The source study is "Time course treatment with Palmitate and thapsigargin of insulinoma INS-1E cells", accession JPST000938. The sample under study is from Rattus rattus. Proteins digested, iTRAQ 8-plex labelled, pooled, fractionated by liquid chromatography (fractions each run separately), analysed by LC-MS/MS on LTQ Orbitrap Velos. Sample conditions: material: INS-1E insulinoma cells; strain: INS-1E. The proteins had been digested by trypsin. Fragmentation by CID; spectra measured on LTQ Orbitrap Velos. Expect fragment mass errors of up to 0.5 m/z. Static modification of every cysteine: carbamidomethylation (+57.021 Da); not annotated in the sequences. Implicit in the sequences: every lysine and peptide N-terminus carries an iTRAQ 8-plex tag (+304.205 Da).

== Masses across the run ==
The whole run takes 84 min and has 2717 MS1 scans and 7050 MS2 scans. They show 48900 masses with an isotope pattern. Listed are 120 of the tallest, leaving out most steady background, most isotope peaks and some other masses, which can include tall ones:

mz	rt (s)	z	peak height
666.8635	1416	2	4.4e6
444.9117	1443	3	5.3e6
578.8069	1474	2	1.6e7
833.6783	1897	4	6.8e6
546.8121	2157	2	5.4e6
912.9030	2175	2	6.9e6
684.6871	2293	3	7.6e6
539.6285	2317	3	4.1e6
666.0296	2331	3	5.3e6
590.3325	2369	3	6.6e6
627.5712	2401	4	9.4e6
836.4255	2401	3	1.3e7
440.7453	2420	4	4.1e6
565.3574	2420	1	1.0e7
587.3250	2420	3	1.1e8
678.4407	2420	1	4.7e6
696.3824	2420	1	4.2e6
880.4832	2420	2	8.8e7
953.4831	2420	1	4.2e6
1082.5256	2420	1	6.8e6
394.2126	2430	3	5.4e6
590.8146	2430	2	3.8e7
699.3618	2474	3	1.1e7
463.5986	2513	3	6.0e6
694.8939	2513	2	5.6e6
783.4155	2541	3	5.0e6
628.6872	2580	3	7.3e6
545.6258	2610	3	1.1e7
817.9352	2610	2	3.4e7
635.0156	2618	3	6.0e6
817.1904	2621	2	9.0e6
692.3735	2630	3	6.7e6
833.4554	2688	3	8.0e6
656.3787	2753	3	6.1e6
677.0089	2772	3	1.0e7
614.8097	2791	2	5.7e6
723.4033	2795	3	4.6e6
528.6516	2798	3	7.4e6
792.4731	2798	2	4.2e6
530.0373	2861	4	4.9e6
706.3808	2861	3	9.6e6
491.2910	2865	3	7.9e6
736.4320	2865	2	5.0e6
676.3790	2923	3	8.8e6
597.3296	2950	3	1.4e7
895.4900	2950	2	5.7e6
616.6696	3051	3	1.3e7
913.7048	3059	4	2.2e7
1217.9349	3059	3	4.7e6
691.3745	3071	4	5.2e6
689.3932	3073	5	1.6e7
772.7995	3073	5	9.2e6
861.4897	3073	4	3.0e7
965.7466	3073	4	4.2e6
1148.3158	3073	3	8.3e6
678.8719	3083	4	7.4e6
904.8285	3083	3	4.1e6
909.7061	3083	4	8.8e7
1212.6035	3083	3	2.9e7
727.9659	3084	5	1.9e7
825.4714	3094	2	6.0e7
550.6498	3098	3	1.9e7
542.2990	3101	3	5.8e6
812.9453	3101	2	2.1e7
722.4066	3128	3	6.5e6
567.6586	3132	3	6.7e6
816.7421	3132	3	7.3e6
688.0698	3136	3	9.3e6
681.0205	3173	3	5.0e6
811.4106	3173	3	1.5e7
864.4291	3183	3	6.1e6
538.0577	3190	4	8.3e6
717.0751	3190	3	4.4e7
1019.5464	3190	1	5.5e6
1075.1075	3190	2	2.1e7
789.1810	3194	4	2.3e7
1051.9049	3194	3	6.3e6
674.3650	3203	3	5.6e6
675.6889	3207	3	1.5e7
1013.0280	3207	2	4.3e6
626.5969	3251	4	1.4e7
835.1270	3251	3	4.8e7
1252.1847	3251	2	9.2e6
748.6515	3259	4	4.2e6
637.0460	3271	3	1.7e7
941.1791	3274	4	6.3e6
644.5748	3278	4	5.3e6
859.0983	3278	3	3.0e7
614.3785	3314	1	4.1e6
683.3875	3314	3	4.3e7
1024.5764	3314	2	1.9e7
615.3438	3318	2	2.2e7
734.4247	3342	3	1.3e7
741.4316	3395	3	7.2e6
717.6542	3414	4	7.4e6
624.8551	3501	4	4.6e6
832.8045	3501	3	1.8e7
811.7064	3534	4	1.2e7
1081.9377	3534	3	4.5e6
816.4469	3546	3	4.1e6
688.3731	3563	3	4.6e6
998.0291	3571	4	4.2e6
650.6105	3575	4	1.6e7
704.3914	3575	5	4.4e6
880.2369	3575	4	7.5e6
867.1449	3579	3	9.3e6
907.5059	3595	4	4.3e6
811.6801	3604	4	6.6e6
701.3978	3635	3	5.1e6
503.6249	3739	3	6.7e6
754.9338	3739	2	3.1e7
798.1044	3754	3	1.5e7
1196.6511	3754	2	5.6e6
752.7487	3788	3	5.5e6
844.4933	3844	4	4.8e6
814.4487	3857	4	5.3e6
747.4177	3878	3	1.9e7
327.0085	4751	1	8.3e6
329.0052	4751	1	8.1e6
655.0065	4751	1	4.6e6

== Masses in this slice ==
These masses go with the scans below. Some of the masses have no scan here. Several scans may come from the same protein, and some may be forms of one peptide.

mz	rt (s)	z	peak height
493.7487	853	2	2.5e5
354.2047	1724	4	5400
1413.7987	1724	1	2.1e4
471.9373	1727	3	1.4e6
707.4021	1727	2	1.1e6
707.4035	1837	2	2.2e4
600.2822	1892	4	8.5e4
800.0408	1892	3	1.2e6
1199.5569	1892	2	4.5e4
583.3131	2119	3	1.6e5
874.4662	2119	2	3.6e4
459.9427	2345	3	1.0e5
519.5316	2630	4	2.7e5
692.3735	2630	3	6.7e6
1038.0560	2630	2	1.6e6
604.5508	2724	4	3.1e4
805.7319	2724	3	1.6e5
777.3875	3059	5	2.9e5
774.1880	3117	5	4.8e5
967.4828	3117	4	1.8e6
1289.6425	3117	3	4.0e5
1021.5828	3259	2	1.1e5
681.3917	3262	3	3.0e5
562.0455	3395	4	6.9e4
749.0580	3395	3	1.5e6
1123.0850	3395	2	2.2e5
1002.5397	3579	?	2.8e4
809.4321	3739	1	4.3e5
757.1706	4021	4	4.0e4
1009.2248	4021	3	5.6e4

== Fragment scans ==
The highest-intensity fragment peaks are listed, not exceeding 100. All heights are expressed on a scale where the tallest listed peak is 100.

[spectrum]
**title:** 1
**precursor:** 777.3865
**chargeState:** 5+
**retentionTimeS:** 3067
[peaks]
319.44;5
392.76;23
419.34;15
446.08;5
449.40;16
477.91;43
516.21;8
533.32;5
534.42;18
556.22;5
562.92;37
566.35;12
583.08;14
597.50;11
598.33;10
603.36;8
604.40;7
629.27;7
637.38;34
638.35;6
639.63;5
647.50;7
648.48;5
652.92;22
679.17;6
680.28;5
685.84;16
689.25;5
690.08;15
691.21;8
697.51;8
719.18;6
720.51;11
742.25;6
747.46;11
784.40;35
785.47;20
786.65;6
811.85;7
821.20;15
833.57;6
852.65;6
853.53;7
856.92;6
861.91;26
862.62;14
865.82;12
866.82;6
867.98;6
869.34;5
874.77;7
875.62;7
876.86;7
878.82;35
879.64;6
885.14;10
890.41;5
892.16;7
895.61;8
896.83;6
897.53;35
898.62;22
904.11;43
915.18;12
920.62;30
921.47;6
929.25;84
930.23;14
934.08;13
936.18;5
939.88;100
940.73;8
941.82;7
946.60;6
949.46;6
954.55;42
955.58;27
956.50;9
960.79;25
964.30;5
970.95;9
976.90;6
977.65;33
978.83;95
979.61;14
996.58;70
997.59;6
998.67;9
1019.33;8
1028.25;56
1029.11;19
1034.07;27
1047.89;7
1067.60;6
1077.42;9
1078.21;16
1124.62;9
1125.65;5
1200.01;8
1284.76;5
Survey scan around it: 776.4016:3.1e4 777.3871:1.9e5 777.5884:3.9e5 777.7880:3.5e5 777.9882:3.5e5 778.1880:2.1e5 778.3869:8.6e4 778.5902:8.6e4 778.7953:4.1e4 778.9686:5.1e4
Peak identities: 419.34: b1; 477.91: b6^2; 516.21: y4; 562.92: b8^2; 566.35: b2; 583.08: y7^2; 603.36: y5; 637.38: b3; 638.35: b3 13C; 690.08: y9^2; 747.46: y10^2; 784.40: b4; 785.47: b4 13C; 821.20: y11^2; 878.82: y12^2; 897.53: b5; 898.62: b5 13C; 920.62: y22^3; 929.25: y13^2; 939.88: y23^3; 954.55: b6; 955.58: b6 13C; 978.83: y14^2; 996.58: y25^3; 1034.07: y26^3; 1067.60: b7; 1124.62: b8; 1125.65: b8 13C; 1284.76: b9
Suggested sequence: NFAM(ox)IGLGCGEGGEITVTDM(ox)DTIEKSNLNR (almost certain)

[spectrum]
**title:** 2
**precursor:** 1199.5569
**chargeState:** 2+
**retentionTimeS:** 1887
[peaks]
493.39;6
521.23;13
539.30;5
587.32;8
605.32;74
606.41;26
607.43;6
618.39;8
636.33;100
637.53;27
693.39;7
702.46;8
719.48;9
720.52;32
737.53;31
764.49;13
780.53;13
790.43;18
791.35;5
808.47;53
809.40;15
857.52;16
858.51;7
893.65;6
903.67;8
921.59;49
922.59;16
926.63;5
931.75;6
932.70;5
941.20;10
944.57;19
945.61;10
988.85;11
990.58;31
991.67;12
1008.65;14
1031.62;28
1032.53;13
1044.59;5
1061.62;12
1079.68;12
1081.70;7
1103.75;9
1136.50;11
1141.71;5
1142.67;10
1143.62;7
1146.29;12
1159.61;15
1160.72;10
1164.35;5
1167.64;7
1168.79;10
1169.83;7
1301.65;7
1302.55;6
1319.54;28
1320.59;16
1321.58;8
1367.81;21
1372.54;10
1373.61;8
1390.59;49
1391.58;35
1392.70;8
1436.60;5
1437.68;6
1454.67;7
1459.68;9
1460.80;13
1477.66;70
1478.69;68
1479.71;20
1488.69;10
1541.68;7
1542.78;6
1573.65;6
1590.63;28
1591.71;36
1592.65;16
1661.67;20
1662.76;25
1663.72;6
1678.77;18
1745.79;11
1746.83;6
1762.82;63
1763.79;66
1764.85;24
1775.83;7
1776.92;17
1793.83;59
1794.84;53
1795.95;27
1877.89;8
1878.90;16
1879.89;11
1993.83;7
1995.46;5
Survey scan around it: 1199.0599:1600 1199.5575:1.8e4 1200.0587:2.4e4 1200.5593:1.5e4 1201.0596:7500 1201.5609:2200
Peak identities: 493.39: a2; 521.23: b2; 587.32: y5-H2O; 605.32: y5; 606.41: y5 13C; 618.39: b3-H2O; 636.33: b3; 637.53: b3 13C; 702.46: y6-H2O; 719.48: b4-H2O; 720.52: y6; 737.53: b4; 780.53: a5; 790.43: b5-H2O; 791.35: b5-H2O 13C; 808.47: b5; 809.40: b5 13C; 857.52: y7; 858.51: y7 13C; 893.65: a6; 921.59: b6; 922.59: b6 13C; 944.57: y8; 945.61: y8 13C; 990.58: b7-H2O; 991.67: b7-H2O 13C; 1008.65: b7; 1031.62: y9; 1032.53: y9 13C; 1061.62: b8-H2O; 1079.68: b8; 1159.61: y10; 1160.72: y10 13C; 1301.65: y11-H2O; 1319.54: y11; 1320.59: y11 13C; 1367.81: b10; 1390.59: y12; 1391.58: y12 13C; 1436.60: b11-H2O; 1437.68: b11-NH3; 1454.67: b11; 1459.68: y13-H2O; 1477.66: y13; 1478.69: y13 13C; 1541.68: b12; 1542.78: b12 13C; 1573.65: y14-NH3; 1590.63: y14; 1661.67: y15 or b13-NH3; 1678.77: b13; 1745.79: y16-NH3; 1746.83: y16-NH3 13C; 1762.82: y16; 1763.79: y16 13C; 1775.83: b14-H2O; 1793.83: b14; 1794.84: b14 13C; 1877.89: y17; 1993.83: b16
Suggested sequence: SEDTALSACQSSHDSLETR (almost certain)

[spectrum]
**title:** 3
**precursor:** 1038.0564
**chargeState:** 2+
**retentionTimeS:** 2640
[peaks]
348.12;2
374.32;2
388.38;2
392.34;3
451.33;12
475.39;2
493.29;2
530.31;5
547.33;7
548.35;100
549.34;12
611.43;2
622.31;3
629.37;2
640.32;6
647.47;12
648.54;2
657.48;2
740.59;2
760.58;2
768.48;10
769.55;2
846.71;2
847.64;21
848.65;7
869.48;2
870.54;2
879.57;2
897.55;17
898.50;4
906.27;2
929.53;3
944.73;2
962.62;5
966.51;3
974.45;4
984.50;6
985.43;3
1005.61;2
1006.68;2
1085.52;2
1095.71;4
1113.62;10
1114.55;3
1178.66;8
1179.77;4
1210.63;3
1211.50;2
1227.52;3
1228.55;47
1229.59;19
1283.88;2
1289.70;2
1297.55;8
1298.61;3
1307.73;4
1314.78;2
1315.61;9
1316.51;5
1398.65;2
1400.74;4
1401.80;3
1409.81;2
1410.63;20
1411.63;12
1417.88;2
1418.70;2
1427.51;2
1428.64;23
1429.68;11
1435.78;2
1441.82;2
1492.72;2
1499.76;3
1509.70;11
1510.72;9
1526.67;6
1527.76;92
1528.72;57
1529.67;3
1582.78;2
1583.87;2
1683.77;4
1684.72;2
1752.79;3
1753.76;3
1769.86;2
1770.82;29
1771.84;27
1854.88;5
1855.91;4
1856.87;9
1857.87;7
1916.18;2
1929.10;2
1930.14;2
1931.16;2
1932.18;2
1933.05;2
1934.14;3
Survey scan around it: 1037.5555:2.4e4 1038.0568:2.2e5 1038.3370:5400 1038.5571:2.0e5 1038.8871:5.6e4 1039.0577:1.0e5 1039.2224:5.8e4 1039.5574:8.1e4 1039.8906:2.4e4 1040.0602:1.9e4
Peak identities: 392.34: b1; 451.33: y1; 475.39: b2-H2O; 493.29: b2; 530.31: y2-H2O; 548.35: y2; 549.34: y2 13C; 622.31: b3-H2O; 640.32: b3; 647.47: y3; 648.54: y3 13C; 760.58: y4; 768.48: b4; 769.55: b4 13C; 847.64: y5; 848.65: y5 13C; 869.48: a5; 879.57: b5-H2O; 897.55: b5; 898.50: b5 13C; 962.62: y6; 966.51: b6-H2O; 984.50: b6; 985.43: b6 13C; 1113.62: b7; 1114.55: b7 13C; 1178.66: y8; 1179.77: y8 13C; 1210.63: b8-H2O; 1228.55: b8; 1229.59: b8 13C; 1289.70: y9-H2O; 1297.55: b9-H2O; 1307.73: y9; 1315.61: b9; 1316.51: b9 13C; 1400.74: a10; 1410.63: b10-H2O; 1428.64: b10; 1429.68: b10 13C; 1435.78: y10; 1499.76: a11; 1509.70: b11-H2O; 1527.76: b11; 1528.72: b11 13C; 1582.78: y11; 1583.87: y11 13C; 1683.77: y12; 1684.72: y12 13C
Suggested sequence: STFQESEDSIVPK (almost certain)

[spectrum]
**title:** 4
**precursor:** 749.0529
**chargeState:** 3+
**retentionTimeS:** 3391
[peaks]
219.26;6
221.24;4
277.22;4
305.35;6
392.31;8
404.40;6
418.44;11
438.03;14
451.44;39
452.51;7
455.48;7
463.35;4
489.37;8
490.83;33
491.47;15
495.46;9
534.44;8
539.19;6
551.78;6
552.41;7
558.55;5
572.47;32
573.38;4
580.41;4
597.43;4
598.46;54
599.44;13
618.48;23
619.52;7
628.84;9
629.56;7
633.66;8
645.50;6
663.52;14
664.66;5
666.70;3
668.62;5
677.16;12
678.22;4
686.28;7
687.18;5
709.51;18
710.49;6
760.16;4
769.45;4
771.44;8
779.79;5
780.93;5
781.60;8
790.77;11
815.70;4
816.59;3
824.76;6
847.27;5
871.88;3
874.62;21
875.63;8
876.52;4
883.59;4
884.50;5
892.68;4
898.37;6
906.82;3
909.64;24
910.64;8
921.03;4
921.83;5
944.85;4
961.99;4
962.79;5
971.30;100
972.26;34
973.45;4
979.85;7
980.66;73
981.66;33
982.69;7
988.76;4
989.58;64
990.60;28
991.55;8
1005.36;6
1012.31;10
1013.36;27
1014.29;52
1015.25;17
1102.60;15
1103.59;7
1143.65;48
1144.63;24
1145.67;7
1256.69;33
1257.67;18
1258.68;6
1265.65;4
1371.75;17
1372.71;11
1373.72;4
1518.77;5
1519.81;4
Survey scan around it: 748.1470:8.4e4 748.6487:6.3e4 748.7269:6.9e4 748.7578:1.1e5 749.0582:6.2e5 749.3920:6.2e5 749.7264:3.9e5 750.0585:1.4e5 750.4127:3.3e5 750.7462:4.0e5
Peak identities: 418.44: b1; 438.03: y4^2; 451.44: y1; 452.51: y1 13C; 489.37: b2; 490.83: b6^2; 495.46: y5^2; 572.47: b7^2; 580.41: y2-H2O; 598.46: y2; 599.44: y2 13C; 618.48: b3; 619.52: b3 13C; 628.84: b8^2; 633.66: y7^2; 709.51: y3-H2O; 760.16: b10^2; 781.60: b4; 874.62: y4; 875.63: y4 13C; 909.64: b5; 910.64: b5 13C; 980.66: b6; 981.66: b6 13C; 989.58: y5; 990.60: y5 13C; 1102.60: y6; 1103.59: y6 13C; 1143.65: b7; 1144.63: b7 13C; 1256.69: b8; 1257.67: b8 13C; 1265.65: y7; 1371.75: b9; 1372.71: b9 13C; 1518.77: b10; 1519.81: b10 13C
Suggested sequence: LAEYQAYIDFEM(ox)K (highly likely)

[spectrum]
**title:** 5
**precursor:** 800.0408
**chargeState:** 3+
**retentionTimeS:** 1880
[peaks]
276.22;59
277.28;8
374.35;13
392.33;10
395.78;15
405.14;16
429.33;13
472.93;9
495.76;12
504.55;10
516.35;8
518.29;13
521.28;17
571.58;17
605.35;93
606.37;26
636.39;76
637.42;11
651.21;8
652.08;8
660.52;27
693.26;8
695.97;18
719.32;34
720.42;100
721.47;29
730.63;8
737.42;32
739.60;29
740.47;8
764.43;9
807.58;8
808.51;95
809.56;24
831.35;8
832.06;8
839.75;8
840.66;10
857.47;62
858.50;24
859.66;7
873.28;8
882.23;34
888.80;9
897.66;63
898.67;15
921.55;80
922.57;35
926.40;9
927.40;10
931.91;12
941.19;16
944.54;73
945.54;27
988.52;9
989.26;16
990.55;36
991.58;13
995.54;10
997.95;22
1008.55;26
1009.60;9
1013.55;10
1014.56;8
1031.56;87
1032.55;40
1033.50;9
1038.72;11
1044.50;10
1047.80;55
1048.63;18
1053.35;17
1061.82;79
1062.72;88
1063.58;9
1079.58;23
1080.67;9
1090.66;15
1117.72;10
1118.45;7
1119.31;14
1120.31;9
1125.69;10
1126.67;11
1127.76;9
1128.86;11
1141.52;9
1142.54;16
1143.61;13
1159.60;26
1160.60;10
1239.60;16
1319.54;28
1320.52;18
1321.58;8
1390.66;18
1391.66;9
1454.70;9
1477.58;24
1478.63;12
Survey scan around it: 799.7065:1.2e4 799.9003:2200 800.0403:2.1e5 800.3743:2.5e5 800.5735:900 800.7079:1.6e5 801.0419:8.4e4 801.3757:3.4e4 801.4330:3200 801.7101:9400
Same neutral mass as scan 2, at another charge and at about the same time. The peaks in common include scan 2's y5, y6, y7, y8, y9, y10, y11 and y12.
Peak identities: 276.22: y2; 392.33: b1; 429.33: y7^2; 472.93: y8^2; 516.35: y9^2; 518.29: y4; 521.28: b2; 605.35: y5; 606.37: y5 13C; 636.39: b3; 637.42: b3 13C; 651.21: y11-H2O^2; 660.52: y11^2; 695.97: y12^2; 720.42: y6; 721.47: y6 13C; 737.42: b4; 739.60: y13^2; 808.51: b5; 809.56: b5 13C; 839.75: b13^2; 857.47: y7; 858.50: y7 13C; 882.23: y16^2; 897.66: b14^2; 921.55: b6; 922.57: b6 13C; 941.19: b15^2; 944.54: y8; 945.54: y8 13C; 988.52: b16-H2O^2; 990.55: b7-H2O; 991.58: b7-H2O 13C; 1008.55: b7; 1009.60: b7 13C; 1031.56: y9; 1032.55: y9 13C; 1061.82: b17^2; 1079.58: b8; 1080.67: b8 13C; 1142.54: y10-NH3; 1143.61: y10-NH3 13C; 1159.60: y10; 1160.60: y10 13C; 1239.60: b9; 1319.54: y11; 1320.52: y11 13C; 1390.66: y12; 1391.66: y12 13C; 1454.70: b11
Suggested sequence: SEDTALSACQSSHDSLETR (almost certain)

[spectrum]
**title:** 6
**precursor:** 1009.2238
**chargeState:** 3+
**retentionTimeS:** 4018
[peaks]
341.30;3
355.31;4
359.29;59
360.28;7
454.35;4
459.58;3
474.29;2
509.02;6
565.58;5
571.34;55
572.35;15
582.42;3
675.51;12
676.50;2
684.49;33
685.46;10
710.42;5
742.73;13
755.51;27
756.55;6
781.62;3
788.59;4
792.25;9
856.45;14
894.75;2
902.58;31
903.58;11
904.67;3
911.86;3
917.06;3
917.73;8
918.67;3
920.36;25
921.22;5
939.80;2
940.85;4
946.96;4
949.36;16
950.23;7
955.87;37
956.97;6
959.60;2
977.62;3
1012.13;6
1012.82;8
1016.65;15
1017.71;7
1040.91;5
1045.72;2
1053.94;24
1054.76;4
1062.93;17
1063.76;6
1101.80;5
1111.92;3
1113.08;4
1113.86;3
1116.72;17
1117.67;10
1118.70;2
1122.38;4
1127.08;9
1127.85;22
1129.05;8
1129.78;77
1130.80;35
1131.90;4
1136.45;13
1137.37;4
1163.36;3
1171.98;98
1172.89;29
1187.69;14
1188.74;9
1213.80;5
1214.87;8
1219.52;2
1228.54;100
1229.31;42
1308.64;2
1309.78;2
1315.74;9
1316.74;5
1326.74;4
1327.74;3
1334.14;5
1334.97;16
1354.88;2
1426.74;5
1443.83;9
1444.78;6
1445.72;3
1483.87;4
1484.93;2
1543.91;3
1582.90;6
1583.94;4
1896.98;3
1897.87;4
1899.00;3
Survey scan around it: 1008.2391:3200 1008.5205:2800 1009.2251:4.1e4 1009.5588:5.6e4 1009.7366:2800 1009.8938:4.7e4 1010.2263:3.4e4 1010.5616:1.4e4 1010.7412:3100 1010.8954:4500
Peak identities: 341.30: y3-H2O; 359.29: y3; 360.28: y3 13C; 474.29: y4; 509.02: b6^2; 565.58: b7^2; 571.34: y5; 572.35: y5 13C; 675.51: b3; 676.50: b3 13C; 684.49: y6; 685.46: y6 13C; 742.73: b10^2; 755.51: y7; 756.55: y7 13C; 788.59: b4; 792.25: b11^2; 856.45: b12^2; 902.58: y8; 903.58: y8 13C; 917.73: b5; 918.67: b5 13C; 920.36: b13^2; 949.36: y17^2; 955.87: b14^2; 1012.13: b15^2; 1016.65: b6; 1017.71: b6 13C; 1053.94: b16-H2O^2; 1062.93: b16^2; 1101.80: a7; 1116.72: y10; 1117.67: y10 13C; 1127.08: b17-H2O^2; 1129.78: b7; 1130.80: b7 13C; 1136.45: b17^2; 1171.98: b18^2; 1187.69: y11; 1188.74: y11 13C; 1228.54: b19^2; 1315.74: y12; 1316.74: y12 13C; 1354.88: b9; 1443.83: y13; 1444.78: y13 13C; 1483.87: b10; 1484.93: b10 13C; 1582.90: b11; 1583.94: b11 13C; 1896.98: y17; 1897.87: y17 13C
Suggested sequence: RVDIEVLPQEVQQALTFALPDPSR (almost certain)

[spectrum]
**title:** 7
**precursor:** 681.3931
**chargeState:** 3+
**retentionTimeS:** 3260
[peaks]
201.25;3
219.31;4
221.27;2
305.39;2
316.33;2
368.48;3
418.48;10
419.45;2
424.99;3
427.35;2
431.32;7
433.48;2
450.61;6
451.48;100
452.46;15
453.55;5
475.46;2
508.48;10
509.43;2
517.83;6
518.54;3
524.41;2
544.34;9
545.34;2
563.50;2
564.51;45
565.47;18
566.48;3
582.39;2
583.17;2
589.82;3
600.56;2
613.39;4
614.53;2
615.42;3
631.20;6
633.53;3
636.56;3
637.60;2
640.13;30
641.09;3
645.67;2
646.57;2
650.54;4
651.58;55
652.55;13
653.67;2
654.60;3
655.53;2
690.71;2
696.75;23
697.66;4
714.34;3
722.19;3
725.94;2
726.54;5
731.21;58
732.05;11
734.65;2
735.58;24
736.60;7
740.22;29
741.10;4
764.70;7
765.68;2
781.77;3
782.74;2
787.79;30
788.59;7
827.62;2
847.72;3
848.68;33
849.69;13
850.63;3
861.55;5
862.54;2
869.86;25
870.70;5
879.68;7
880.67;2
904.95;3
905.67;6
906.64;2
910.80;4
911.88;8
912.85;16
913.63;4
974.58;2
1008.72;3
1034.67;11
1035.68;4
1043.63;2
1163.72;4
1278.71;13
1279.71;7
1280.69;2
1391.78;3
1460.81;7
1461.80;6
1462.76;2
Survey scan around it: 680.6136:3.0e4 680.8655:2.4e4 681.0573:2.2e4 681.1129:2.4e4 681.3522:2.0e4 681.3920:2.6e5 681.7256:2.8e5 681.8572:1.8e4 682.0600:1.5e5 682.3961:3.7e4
Peak identities: 418.48: b1; 419.45: b1 13C; 451.48: y1; 452.46: y1 13C; 564.51: y2; 633.53: y3-H2O; 636.56: a3; 640.13: b9^2; 651.58: y3; 652.55: y3 13C; 654.60: y9^2; 696.75: b10^2; 731.21: b11-H2O^2; 735.58: b4; 736.60: b4 13C; 740.22: b11^2; 764.70: y4; 765.68: y4 13C; 787.79: b12-H2O^2; 848.68: b5; 849.69: b5 13C; 879.68: y5; 880.67: y5 13C; 905.67: b6; 906.64: b6 13C; 1008.72: y6; 1034.67: b7; 1035.68: b7 13C; 1163.72: b8; 1278.71: b9; 1279.71: b9 13C; 1391.78: b10
Suggested sequence: IM(ox)VALGEEDLSIK (almost certain)

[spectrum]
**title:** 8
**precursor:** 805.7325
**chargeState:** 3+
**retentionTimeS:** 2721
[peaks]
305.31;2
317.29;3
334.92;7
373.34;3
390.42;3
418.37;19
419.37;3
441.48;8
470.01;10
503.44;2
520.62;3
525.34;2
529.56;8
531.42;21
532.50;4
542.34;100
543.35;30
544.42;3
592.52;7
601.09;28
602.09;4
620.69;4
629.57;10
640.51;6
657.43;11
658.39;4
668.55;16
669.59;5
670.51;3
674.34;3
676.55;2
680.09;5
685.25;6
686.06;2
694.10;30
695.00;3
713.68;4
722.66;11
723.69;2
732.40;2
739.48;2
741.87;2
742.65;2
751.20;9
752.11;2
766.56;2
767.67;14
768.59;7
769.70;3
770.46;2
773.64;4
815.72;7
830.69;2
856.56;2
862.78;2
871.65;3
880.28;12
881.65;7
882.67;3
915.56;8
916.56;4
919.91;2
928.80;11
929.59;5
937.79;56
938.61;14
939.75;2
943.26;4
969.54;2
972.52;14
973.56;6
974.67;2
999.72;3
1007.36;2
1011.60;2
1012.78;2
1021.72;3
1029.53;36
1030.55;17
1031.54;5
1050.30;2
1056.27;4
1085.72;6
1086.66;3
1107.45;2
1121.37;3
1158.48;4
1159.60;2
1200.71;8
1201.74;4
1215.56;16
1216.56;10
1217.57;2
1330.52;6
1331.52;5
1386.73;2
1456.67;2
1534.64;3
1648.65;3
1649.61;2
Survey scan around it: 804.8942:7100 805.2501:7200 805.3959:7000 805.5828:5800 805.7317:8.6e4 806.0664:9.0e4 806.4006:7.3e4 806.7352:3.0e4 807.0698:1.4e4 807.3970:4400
Peak identities: 317.29: y3; 390.42: a1; 418.37: b1; 419.37: b1 13C; 441.48: b5^2; 470.01: b6^2; 503.44: a2; 531.42: b2; 532.50: b2 13C; 542.34: y5; 543.35: y5 13C; 601.09: b8^2; 629.57: b9^2; 640.51: a3; 657.43: y6; 658.39: y6 13C; 668.55: b3; 669.59: b3 13C; 694.10: b10^2; 722.66: b11^2; 751.20: b12^2; 767.67: b4; 768.59: b4 13C; 880.28: b14^2; 881.65: b5; 882.67: b5 13C; 915.56: y8; 916.56: y8 13C; 928.80: b15-H2O^2; 937.79: b15^2; 972.52: y9; 973.56: y9 13C; 999.72: y19^2; 1029.53: y10; 1030.55: y10 13C; 1085.72: b7; 1086.66: b7 13C; 1158.48: y11; 1159.60: y11 13C; 1200.71: b8; 1201.74: b8 13C; 1215.56: y12; 1216.56: y12 13C; 1386.73: b10; 1534.64: y15; 1648.65: y16; 1649.61: y16 13C
Suggested sequence: ILHVNGFN(deam)GEGGEEDPQAAR (almost certain)

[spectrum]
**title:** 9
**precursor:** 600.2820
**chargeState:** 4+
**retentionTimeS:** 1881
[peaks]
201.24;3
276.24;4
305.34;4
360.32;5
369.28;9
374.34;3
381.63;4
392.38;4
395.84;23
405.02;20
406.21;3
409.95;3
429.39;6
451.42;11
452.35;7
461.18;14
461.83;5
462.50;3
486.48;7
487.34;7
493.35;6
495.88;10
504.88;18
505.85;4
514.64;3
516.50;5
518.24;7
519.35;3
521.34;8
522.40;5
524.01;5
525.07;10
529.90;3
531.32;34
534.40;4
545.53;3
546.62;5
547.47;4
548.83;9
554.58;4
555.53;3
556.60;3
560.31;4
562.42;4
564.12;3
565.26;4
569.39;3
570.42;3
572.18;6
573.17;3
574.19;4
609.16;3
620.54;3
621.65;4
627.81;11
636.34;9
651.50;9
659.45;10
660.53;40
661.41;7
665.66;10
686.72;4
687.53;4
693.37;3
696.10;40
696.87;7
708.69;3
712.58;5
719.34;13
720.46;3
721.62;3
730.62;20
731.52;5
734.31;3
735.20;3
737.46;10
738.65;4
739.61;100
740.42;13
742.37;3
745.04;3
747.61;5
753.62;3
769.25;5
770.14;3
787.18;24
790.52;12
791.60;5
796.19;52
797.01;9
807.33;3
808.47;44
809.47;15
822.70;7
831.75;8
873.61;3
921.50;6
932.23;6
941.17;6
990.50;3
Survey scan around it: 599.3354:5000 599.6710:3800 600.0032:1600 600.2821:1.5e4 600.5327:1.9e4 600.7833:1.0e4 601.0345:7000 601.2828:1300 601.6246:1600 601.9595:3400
Same neutral mass as scan 2, at another charge and at about the same time. The peaks in common include scan 2's b2, b3, b4, b5 and b6.
Peak identities: 276.24: y2; 369.28: b4^2; 392.38: b1; 405.02: y3 or b5^2; 504.88: b7^2; 521.34: b2; 531.32: y14^3; 636.34: b3; 651.50: y11-H2O^2; 660.53: y11^2; 696.10: y12^2; 730.62: y13-H2O^2; 737.46: b4; 738.65: b4 13C; 739.61: y13^2; 790.52: b5-H2O; 791.60: b5-H2O 13C; 796.19: y14^2; 808.47: b5; 809.47: b5 13C; 921.50: b6
Suggested sequence: SEDTALSACQSSHDSLETR (almost certain)

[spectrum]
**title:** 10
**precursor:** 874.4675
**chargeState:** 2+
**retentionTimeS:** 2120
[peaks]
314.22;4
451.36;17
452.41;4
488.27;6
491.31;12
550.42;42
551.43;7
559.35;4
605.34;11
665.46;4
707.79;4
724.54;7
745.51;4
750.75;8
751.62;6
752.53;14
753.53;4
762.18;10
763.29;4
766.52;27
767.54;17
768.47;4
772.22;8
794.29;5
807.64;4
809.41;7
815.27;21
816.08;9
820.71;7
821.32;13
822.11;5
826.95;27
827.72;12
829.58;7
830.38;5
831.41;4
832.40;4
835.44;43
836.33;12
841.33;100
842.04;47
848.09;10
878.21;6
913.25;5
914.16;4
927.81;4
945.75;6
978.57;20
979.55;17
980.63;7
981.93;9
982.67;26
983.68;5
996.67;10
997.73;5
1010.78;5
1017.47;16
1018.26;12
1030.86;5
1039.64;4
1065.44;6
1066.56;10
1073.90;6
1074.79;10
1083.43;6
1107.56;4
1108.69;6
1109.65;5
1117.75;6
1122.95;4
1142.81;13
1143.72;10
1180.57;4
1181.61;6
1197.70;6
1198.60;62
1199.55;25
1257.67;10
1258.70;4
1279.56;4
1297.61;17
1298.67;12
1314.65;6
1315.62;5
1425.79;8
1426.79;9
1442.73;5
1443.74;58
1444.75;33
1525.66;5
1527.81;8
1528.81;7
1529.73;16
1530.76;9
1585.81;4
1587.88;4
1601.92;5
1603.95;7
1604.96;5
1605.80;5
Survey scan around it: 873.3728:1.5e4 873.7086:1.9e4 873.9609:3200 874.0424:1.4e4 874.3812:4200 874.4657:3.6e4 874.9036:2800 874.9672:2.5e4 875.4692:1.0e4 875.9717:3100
Peak identities: 451.36: y1; 452.41: y1 13C; 491.31: b2; 550.42: y2; 551.43: y2 13C; 605.34: b3; 665.46: y3; 752.53: b4; 753.53: b4 13C; 766.52: y4; 767.54: y4 13C; 835.44: b5-H2O; 836.33: b5-H2O 13C; 978.57: y6-H2O; 996.67: y6; 997.73: y6 13C; 1066.56: b7-NH3; 1083.43: b7; 1180.57: b8-H2O; 1181.61: b8-NH3; 1198.60: b8; 1199.55: b8 13C; 1257.67: y8; 1258.70: y8 13C; 1279.56: b9-H2O; 1297.61: b9; 1298.67: b9 13C
Suggested sequence: GENFTETDVK (almost certain)

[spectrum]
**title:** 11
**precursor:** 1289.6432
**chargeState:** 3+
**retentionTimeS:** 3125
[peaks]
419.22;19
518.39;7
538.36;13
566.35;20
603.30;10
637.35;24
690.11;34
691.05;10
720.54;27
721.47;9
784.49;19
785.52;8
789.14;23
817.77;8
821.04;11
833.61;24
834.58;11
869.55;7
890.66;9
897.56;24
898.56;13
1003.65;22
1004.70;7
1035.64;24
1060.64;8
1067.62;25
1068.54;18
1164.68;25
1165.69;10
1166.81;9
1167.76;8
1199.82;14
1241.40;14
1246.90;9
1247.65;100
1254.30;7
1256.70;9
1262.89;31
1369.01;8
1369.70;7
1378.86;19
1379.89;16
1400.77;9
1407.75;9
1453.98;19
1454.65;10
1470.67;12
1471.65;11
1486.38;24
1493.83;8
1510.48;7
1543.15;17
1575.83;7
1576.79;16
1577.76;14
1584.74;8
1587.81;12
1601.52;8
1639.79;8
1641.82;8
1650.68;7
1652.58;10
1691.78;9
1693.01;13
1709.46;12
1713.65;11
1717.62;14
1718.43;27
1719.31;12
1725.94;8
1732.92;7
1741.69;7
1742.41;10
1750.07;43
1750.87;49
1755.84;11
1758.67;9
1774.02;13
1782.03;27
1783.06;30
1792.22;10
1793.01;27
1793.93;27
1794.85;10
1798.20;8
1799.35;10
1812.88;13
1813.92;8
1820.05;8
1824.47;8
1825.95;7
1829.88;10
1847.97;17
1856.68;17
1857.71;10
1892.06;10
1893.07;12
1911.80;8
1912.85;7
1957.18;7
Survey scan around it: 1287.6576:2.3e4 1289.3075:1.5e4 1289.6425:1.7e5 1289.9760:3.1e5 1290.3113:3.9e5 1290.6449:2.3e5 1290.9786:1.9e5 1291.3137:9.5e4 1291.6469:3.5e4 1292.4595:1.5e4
Peak identities: 419.22: b1; 518.39: y6^2; 538.36: a2; 566.35: b2; 603.30: y5; 637.35: b3; 690.11: y9^2; 784.49: b4; 785.52: b4 13C; 821.04: y11^2; 869.55: a5; 897.56: b5; 898.56: b5 13C; 1035.64: y6; 1067.62: b7; 1068.54: b7 13C; 1164.68: y7; 1165.69: y7 13C; 1256.70: a9; 1378.86: y9; 1379.89: y9 13C; 1400.77: y23^2; 1407.75: b24-H2O^2; 1470.67: b11; 1471.65: b11 13C; 1493.83: y10; 1584.74: b13; 1755.84: y12; 1812.88: b15; 1813.92: b15 13C
Suggested sequence: NFAM(ox)IGLGCGEGGEVVVTDM(ox)DTIEKSNLNR (almost certain)

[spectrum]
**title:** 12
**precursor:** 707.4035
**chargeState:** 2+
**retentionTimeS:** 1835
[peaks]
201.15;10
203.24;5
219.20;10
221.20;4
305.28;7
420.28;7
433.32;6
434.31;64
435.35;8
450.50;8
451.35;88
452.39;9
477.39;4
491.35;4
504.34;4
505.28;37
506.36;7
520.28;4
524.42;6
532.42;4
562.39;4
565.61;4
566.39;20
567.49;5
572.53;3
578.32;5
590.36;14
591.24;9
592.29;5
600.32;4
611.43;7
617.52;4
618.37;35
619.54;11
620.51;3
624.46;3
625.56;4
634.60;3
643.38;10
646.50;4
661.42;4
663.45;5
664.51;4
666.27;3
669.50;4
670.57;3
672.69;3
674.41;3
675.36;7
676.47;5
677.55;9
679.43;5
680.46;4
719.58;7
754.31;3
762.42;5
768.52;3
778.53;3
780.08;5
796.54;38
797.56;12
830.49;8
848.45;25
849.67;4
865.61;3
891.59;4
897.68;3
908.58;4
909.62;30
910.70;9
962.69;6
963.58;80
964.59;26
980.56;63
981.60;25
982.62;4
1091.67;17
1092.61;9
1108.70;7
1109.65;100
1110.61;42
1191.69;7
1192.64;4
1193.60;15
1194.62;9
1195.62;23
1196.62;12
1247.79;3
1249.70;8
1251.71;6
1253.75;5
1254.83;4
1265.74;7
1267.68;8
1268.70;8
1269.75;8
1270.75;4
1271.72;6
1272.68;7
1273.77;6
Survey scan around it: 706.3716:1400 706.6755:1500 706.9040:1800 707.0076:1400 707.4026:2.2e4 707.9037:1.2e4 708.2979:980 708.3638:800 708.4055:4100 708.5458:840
Peak identities: 433.32: y1-H2O; 434.31: b1; 435.35: b1 13C; 451.35: y1; 452.39: y1 13C; 477.39: a2; 505.28: b2; 506.36: b2 13C; 566.39: y2; 567.49: y2 13C; 590.36: a3; 600.32: b3-H2O; 618.37: b3; 619.54: b3 13C; 719.58: b4; 778.53: y4-H2O; 796.54: y4; 797.56: y4 13C; 830.49: b5-H2O; 848.45: b5; 891.59: y5-H2O; 909.62: y5; 910.70: y5 13C; 963.58: b6; 964.59: b6 13C; 980.56: y6; 981.60: y6 13C
Suggested sequence: EALTEDK (almost certain)

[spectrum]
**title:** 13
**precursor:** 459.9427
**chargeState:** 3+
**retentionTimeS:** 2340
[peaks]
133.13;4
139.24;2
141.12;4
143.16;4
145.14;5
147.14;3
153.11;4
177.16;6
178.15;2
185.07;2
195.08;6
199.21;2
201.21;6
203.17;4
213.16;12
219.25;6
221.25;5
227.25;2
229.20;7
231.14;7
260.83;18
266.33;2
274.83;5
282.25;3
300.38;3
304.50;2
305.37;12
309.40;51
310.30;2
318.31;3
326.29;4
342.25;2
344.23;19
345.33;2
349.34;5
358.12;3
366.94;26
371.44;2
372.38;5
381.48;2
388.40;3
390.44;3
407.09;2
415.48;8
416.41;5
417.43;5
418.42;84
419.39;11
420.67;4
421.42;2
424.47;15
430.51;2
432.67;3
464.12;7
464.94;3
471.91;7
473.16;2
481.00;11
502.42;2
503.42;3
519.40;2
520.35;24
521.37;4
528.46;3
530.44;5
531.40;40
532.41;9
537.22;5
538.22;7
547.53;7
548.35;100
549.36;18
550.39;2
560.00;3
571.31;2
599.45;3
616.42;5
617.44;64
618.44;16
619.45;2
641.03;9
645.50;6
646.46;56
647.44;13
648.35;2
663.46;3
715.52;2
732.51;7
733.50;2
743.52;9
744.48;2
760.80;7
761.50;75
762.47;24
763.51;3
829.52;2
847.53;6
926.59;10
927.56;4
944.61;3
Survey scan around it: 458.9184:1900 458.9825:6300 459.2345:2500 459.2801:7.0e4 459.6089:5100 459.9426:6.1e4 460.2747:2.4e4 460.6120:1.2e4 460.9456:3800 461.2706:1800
Peak identities: -
Suggested sequence: none found

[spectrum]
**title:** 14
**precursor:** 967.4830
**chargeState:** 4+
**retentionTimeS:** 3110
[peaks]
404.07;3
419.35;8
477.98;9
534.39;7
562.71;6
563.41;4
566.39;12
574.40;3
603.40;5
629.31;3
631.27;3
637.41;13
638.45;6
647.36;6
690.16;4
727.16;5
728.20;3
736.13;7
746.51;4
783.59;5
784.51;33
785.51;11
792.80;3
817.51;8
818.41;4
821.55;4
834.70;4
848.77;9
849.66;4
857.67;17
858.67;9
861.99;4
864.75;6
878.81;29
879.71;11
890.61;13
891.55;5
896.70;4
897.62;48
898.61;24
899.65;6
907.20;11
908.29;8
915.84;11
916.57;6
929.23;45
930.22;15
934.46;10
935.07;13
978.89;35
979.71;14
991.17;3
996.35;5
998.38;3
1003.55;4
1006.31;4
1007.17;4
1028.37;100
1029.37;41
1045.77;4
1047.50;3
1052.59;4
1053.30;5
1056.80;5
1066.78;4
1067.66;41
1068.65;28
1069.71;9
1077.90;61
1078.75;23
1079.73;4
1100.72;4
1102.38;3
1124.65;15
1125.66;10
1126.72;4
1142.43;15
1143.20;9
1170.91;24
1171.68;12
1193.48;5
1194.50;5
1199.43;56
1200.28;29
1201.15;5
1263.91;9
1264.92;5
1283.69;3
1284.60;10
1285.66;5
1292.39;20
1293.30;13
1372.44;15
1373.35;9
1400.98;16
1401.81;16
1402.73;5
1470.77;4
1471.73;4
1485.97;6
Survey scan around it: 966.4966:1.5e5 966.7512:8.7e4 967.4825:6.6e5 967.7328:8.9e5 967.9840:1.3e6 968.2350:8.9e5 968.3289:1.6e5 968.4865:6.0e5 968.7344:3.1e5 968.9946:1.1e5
Same neutral mass as scan 11, at another charge and at about the same time. Shared peaks include that scan's b2, b3, b4, b5, b7, b11, y5 and y23^2.
Peak identities: 419.35: b1; 477.98: b6^2; 566.39: b2; 603.40: y5; 637.41: b3; 638.45: b3 13C; 784.51: b4; 785.51: b4 13C; 857.67: b14^2; 878.81: y12^2; 897.62: b5; 898.61: b5 13C; 907.20: b15^2; 929.23: y13^2; 934.46: y23^3; 978.89: y14^2; 1028.37: y15^2; 1067.66: b7; 1068.65: b7 13C; 1077.90: y16^2 or y27^3; 1124.65: b8; 1125.66: b8 13C; 1142.43: y17^2; 1170.91: y18^2; 1199.43: y19^2; 1263.91: y20^2; 1284.60: b9; 1285.66: b9 13C; 1292.39: y21^2; 1372.44: y22^2; 1400.98: y23^2; 1470.77: b11; 1471.73: b11 13C; 1485.97: y25^2
Suggested sequence: NFAM(ox)IGLGCGEGGEVVVTDM(ox)DTIEKSNLNR (almost certain)

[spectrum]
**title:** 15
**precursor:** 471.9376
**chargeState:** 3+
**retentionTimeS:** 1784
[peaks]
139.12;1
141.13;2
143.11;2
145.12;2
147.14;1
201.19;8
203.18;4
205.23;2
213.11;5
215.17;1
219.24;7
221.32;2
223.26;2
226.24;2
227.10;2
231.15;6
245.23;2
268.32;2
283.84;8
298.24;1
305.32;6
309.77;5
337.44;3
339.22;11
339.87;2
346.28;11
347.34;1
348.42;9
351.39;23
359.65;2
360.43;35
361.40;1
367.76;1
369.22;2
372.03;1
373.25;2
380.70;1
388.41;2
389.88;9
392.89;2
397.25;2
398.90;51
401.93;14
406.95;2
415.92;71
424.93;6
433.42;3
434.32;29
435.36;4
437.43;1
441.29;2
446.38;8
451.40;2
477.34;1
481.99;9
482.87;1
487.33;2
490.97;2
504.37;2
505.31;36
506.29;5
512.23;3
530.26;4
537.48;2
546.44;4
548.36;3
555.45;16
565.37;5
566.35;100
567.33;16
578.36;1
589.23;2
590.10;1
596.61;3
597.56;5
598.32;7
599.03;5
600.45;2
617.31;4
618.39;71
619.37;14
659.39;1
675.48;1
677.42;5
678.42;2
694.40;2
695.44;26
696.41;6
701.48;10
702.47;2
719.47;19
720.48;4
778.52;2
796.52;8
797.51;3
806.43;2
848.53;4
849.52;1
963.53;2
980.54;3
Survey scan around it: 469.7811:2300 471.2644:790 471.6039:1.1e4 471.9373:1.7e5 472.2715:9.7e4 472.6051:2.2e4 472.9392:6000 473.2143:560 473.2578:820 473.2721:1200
Same neutral mass as scan 12, in a different charge state. Shared peaks include that scan's b2, b3, b4, b5, y1, y2, y4 and y6.
Peak identities: 226.24: y1^2; 348.42: y3^2; 351.39: b4-H2O^2; 360.43: b4^2; 389.88: y4-H2O^2; 398.90: y4^2; 415.92: b5-H2O^2; 424.93: b5^2; 434.32: b1; 435.36: b1 13C; 451.40: y1; 481.99: y6-H2O^2; 490.97: y6^2; 505.31: b2; 506.29: b2 13C; 548.36: y2-H2O; 566.35: y2; 567.33: y2 13C; 618.39: b3; 619.37: b3 13C; 677.42: y3-H2O; 678.42: y3-H2O 13C; 695.44: y3; 696.41: y3 13C; 701.48: b4-H2O; 702.47: b4-H2O 13C; 719.47: b4; 720.48: b4 13C; 796.52: y4; 797.51: y4 13C; 848.53: b5; 849.52: b5 13C; 980.54: y6
Suggested sequence: EALTEDK (almost certain)

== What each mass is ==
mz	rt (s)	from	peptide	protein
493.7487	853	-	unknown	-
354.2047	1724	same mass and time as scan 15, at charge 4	EALTEDK	Uba1
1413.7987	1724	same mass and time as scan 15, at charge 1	EALTEDK	Uba1
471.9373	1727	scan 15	EALTEDK	Uba1
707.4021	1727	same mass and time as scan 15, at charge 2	EALTEDK	Uba1
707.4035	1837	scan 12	EALTEDK	Uba1
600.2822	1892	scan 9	SEDTALSACQSSHDSLETR	Sphkap
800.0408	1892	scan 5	SEDTALSACQSSHDSLETR	Sphkap
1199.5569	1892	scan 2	SEDTALSACQSSHDSLETR	Sphkap
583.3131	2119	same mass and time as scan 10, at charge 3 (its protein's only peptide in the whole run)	GENFTETDVK	Prnp (rests on one peptide)
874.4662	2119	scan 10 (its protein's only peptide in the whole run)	GENFTETDVK	Prnp (rests on one peptide)
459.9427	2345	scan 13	unknown	-
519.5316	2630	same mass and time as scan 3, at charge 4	STFQESEDSIVPK	Sphkap
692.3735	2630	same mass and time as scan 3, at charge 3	STFQESEDSIVPK	Sphkap
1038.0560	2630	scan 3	STFQESEDSIVPK	Sphkap
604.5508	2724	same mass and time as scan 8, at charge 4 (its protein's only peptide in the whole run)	ILHVNGFN(deam)GEGGEEDPQAAR	Gnas (rests on one peptide)
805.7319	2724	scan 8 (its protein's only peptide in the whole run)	ILHVNGFN(deam)GEGGEEDPQAAR	Gnas (rests on one peptide)
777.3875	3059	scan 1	NFAM(ox)IGLGCGEGGEITVTDM(ox)DTIEKSNLNR	a variant or close relative of Uba1
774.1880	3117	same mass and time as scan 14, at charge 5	NFAM(ox)IGLGCGEGGEVVVTDM(ox)DTIEKSNLNR	Uba1
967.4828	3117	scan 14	NFAM(ox)IGLGCGEGGEVVVTDM(ox)DTIEKSNLNR	Uba1
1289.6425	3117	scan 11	NFAM(ox)IGLGCGEGGEVVVTDM(ox)DTIEKSNLNR	Uba1
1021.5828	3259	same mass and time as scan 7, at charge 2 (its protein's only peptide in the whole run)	IM(ox)VALGEEDLSIK	Pdk2 (rests on one peptide)
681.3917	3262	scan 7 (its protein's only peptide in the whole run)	IM(ox)VALGEEDLSIK	Pdk2 (rests on one peptide)
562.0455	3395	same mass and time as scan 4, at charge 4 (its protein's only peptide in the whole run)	LAEYQAYIDFEM(ox)K	Sart3 (rests on one peptide)
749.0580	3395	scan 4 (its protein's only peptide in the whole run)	LAEYQAYIDFEM(ox)K	Sart3 (rests on one peptide)
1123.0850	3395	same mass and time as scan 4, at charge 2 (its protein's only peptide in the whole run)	LAEYQAYIDFEM(ox)K	Sart3 (rests on one peptide)
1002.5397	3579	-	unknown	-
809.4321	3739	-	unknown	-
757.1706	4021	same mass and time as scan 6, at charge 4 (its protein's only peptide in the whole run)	RVDIEVLPQEVQQALTFALPDPSR	Madd (rests on one peptide)
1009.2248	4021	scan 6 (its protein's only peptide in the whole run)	RVDIEVLPQEVQQALTFALPDPSR	Madd (rests on one peptide)

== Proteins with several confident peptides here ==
- Scans 1, 11, 12, 14 and 15: 3 peptides of Ubiquitin-like modifier-activating enzyme 1 (Uba1, Q5U300, Rattus norvegicus) or of its close relatives.
- Scans 2, 3, 5 and 9: 2 peptides of Similar to sphingosine kinase type 1-interacting protein (Predicted) (Sphkap, A6JWC2, Rattus norvegicus). These scans cover residues 895-907 and 1498-1516 of its 1727 residues.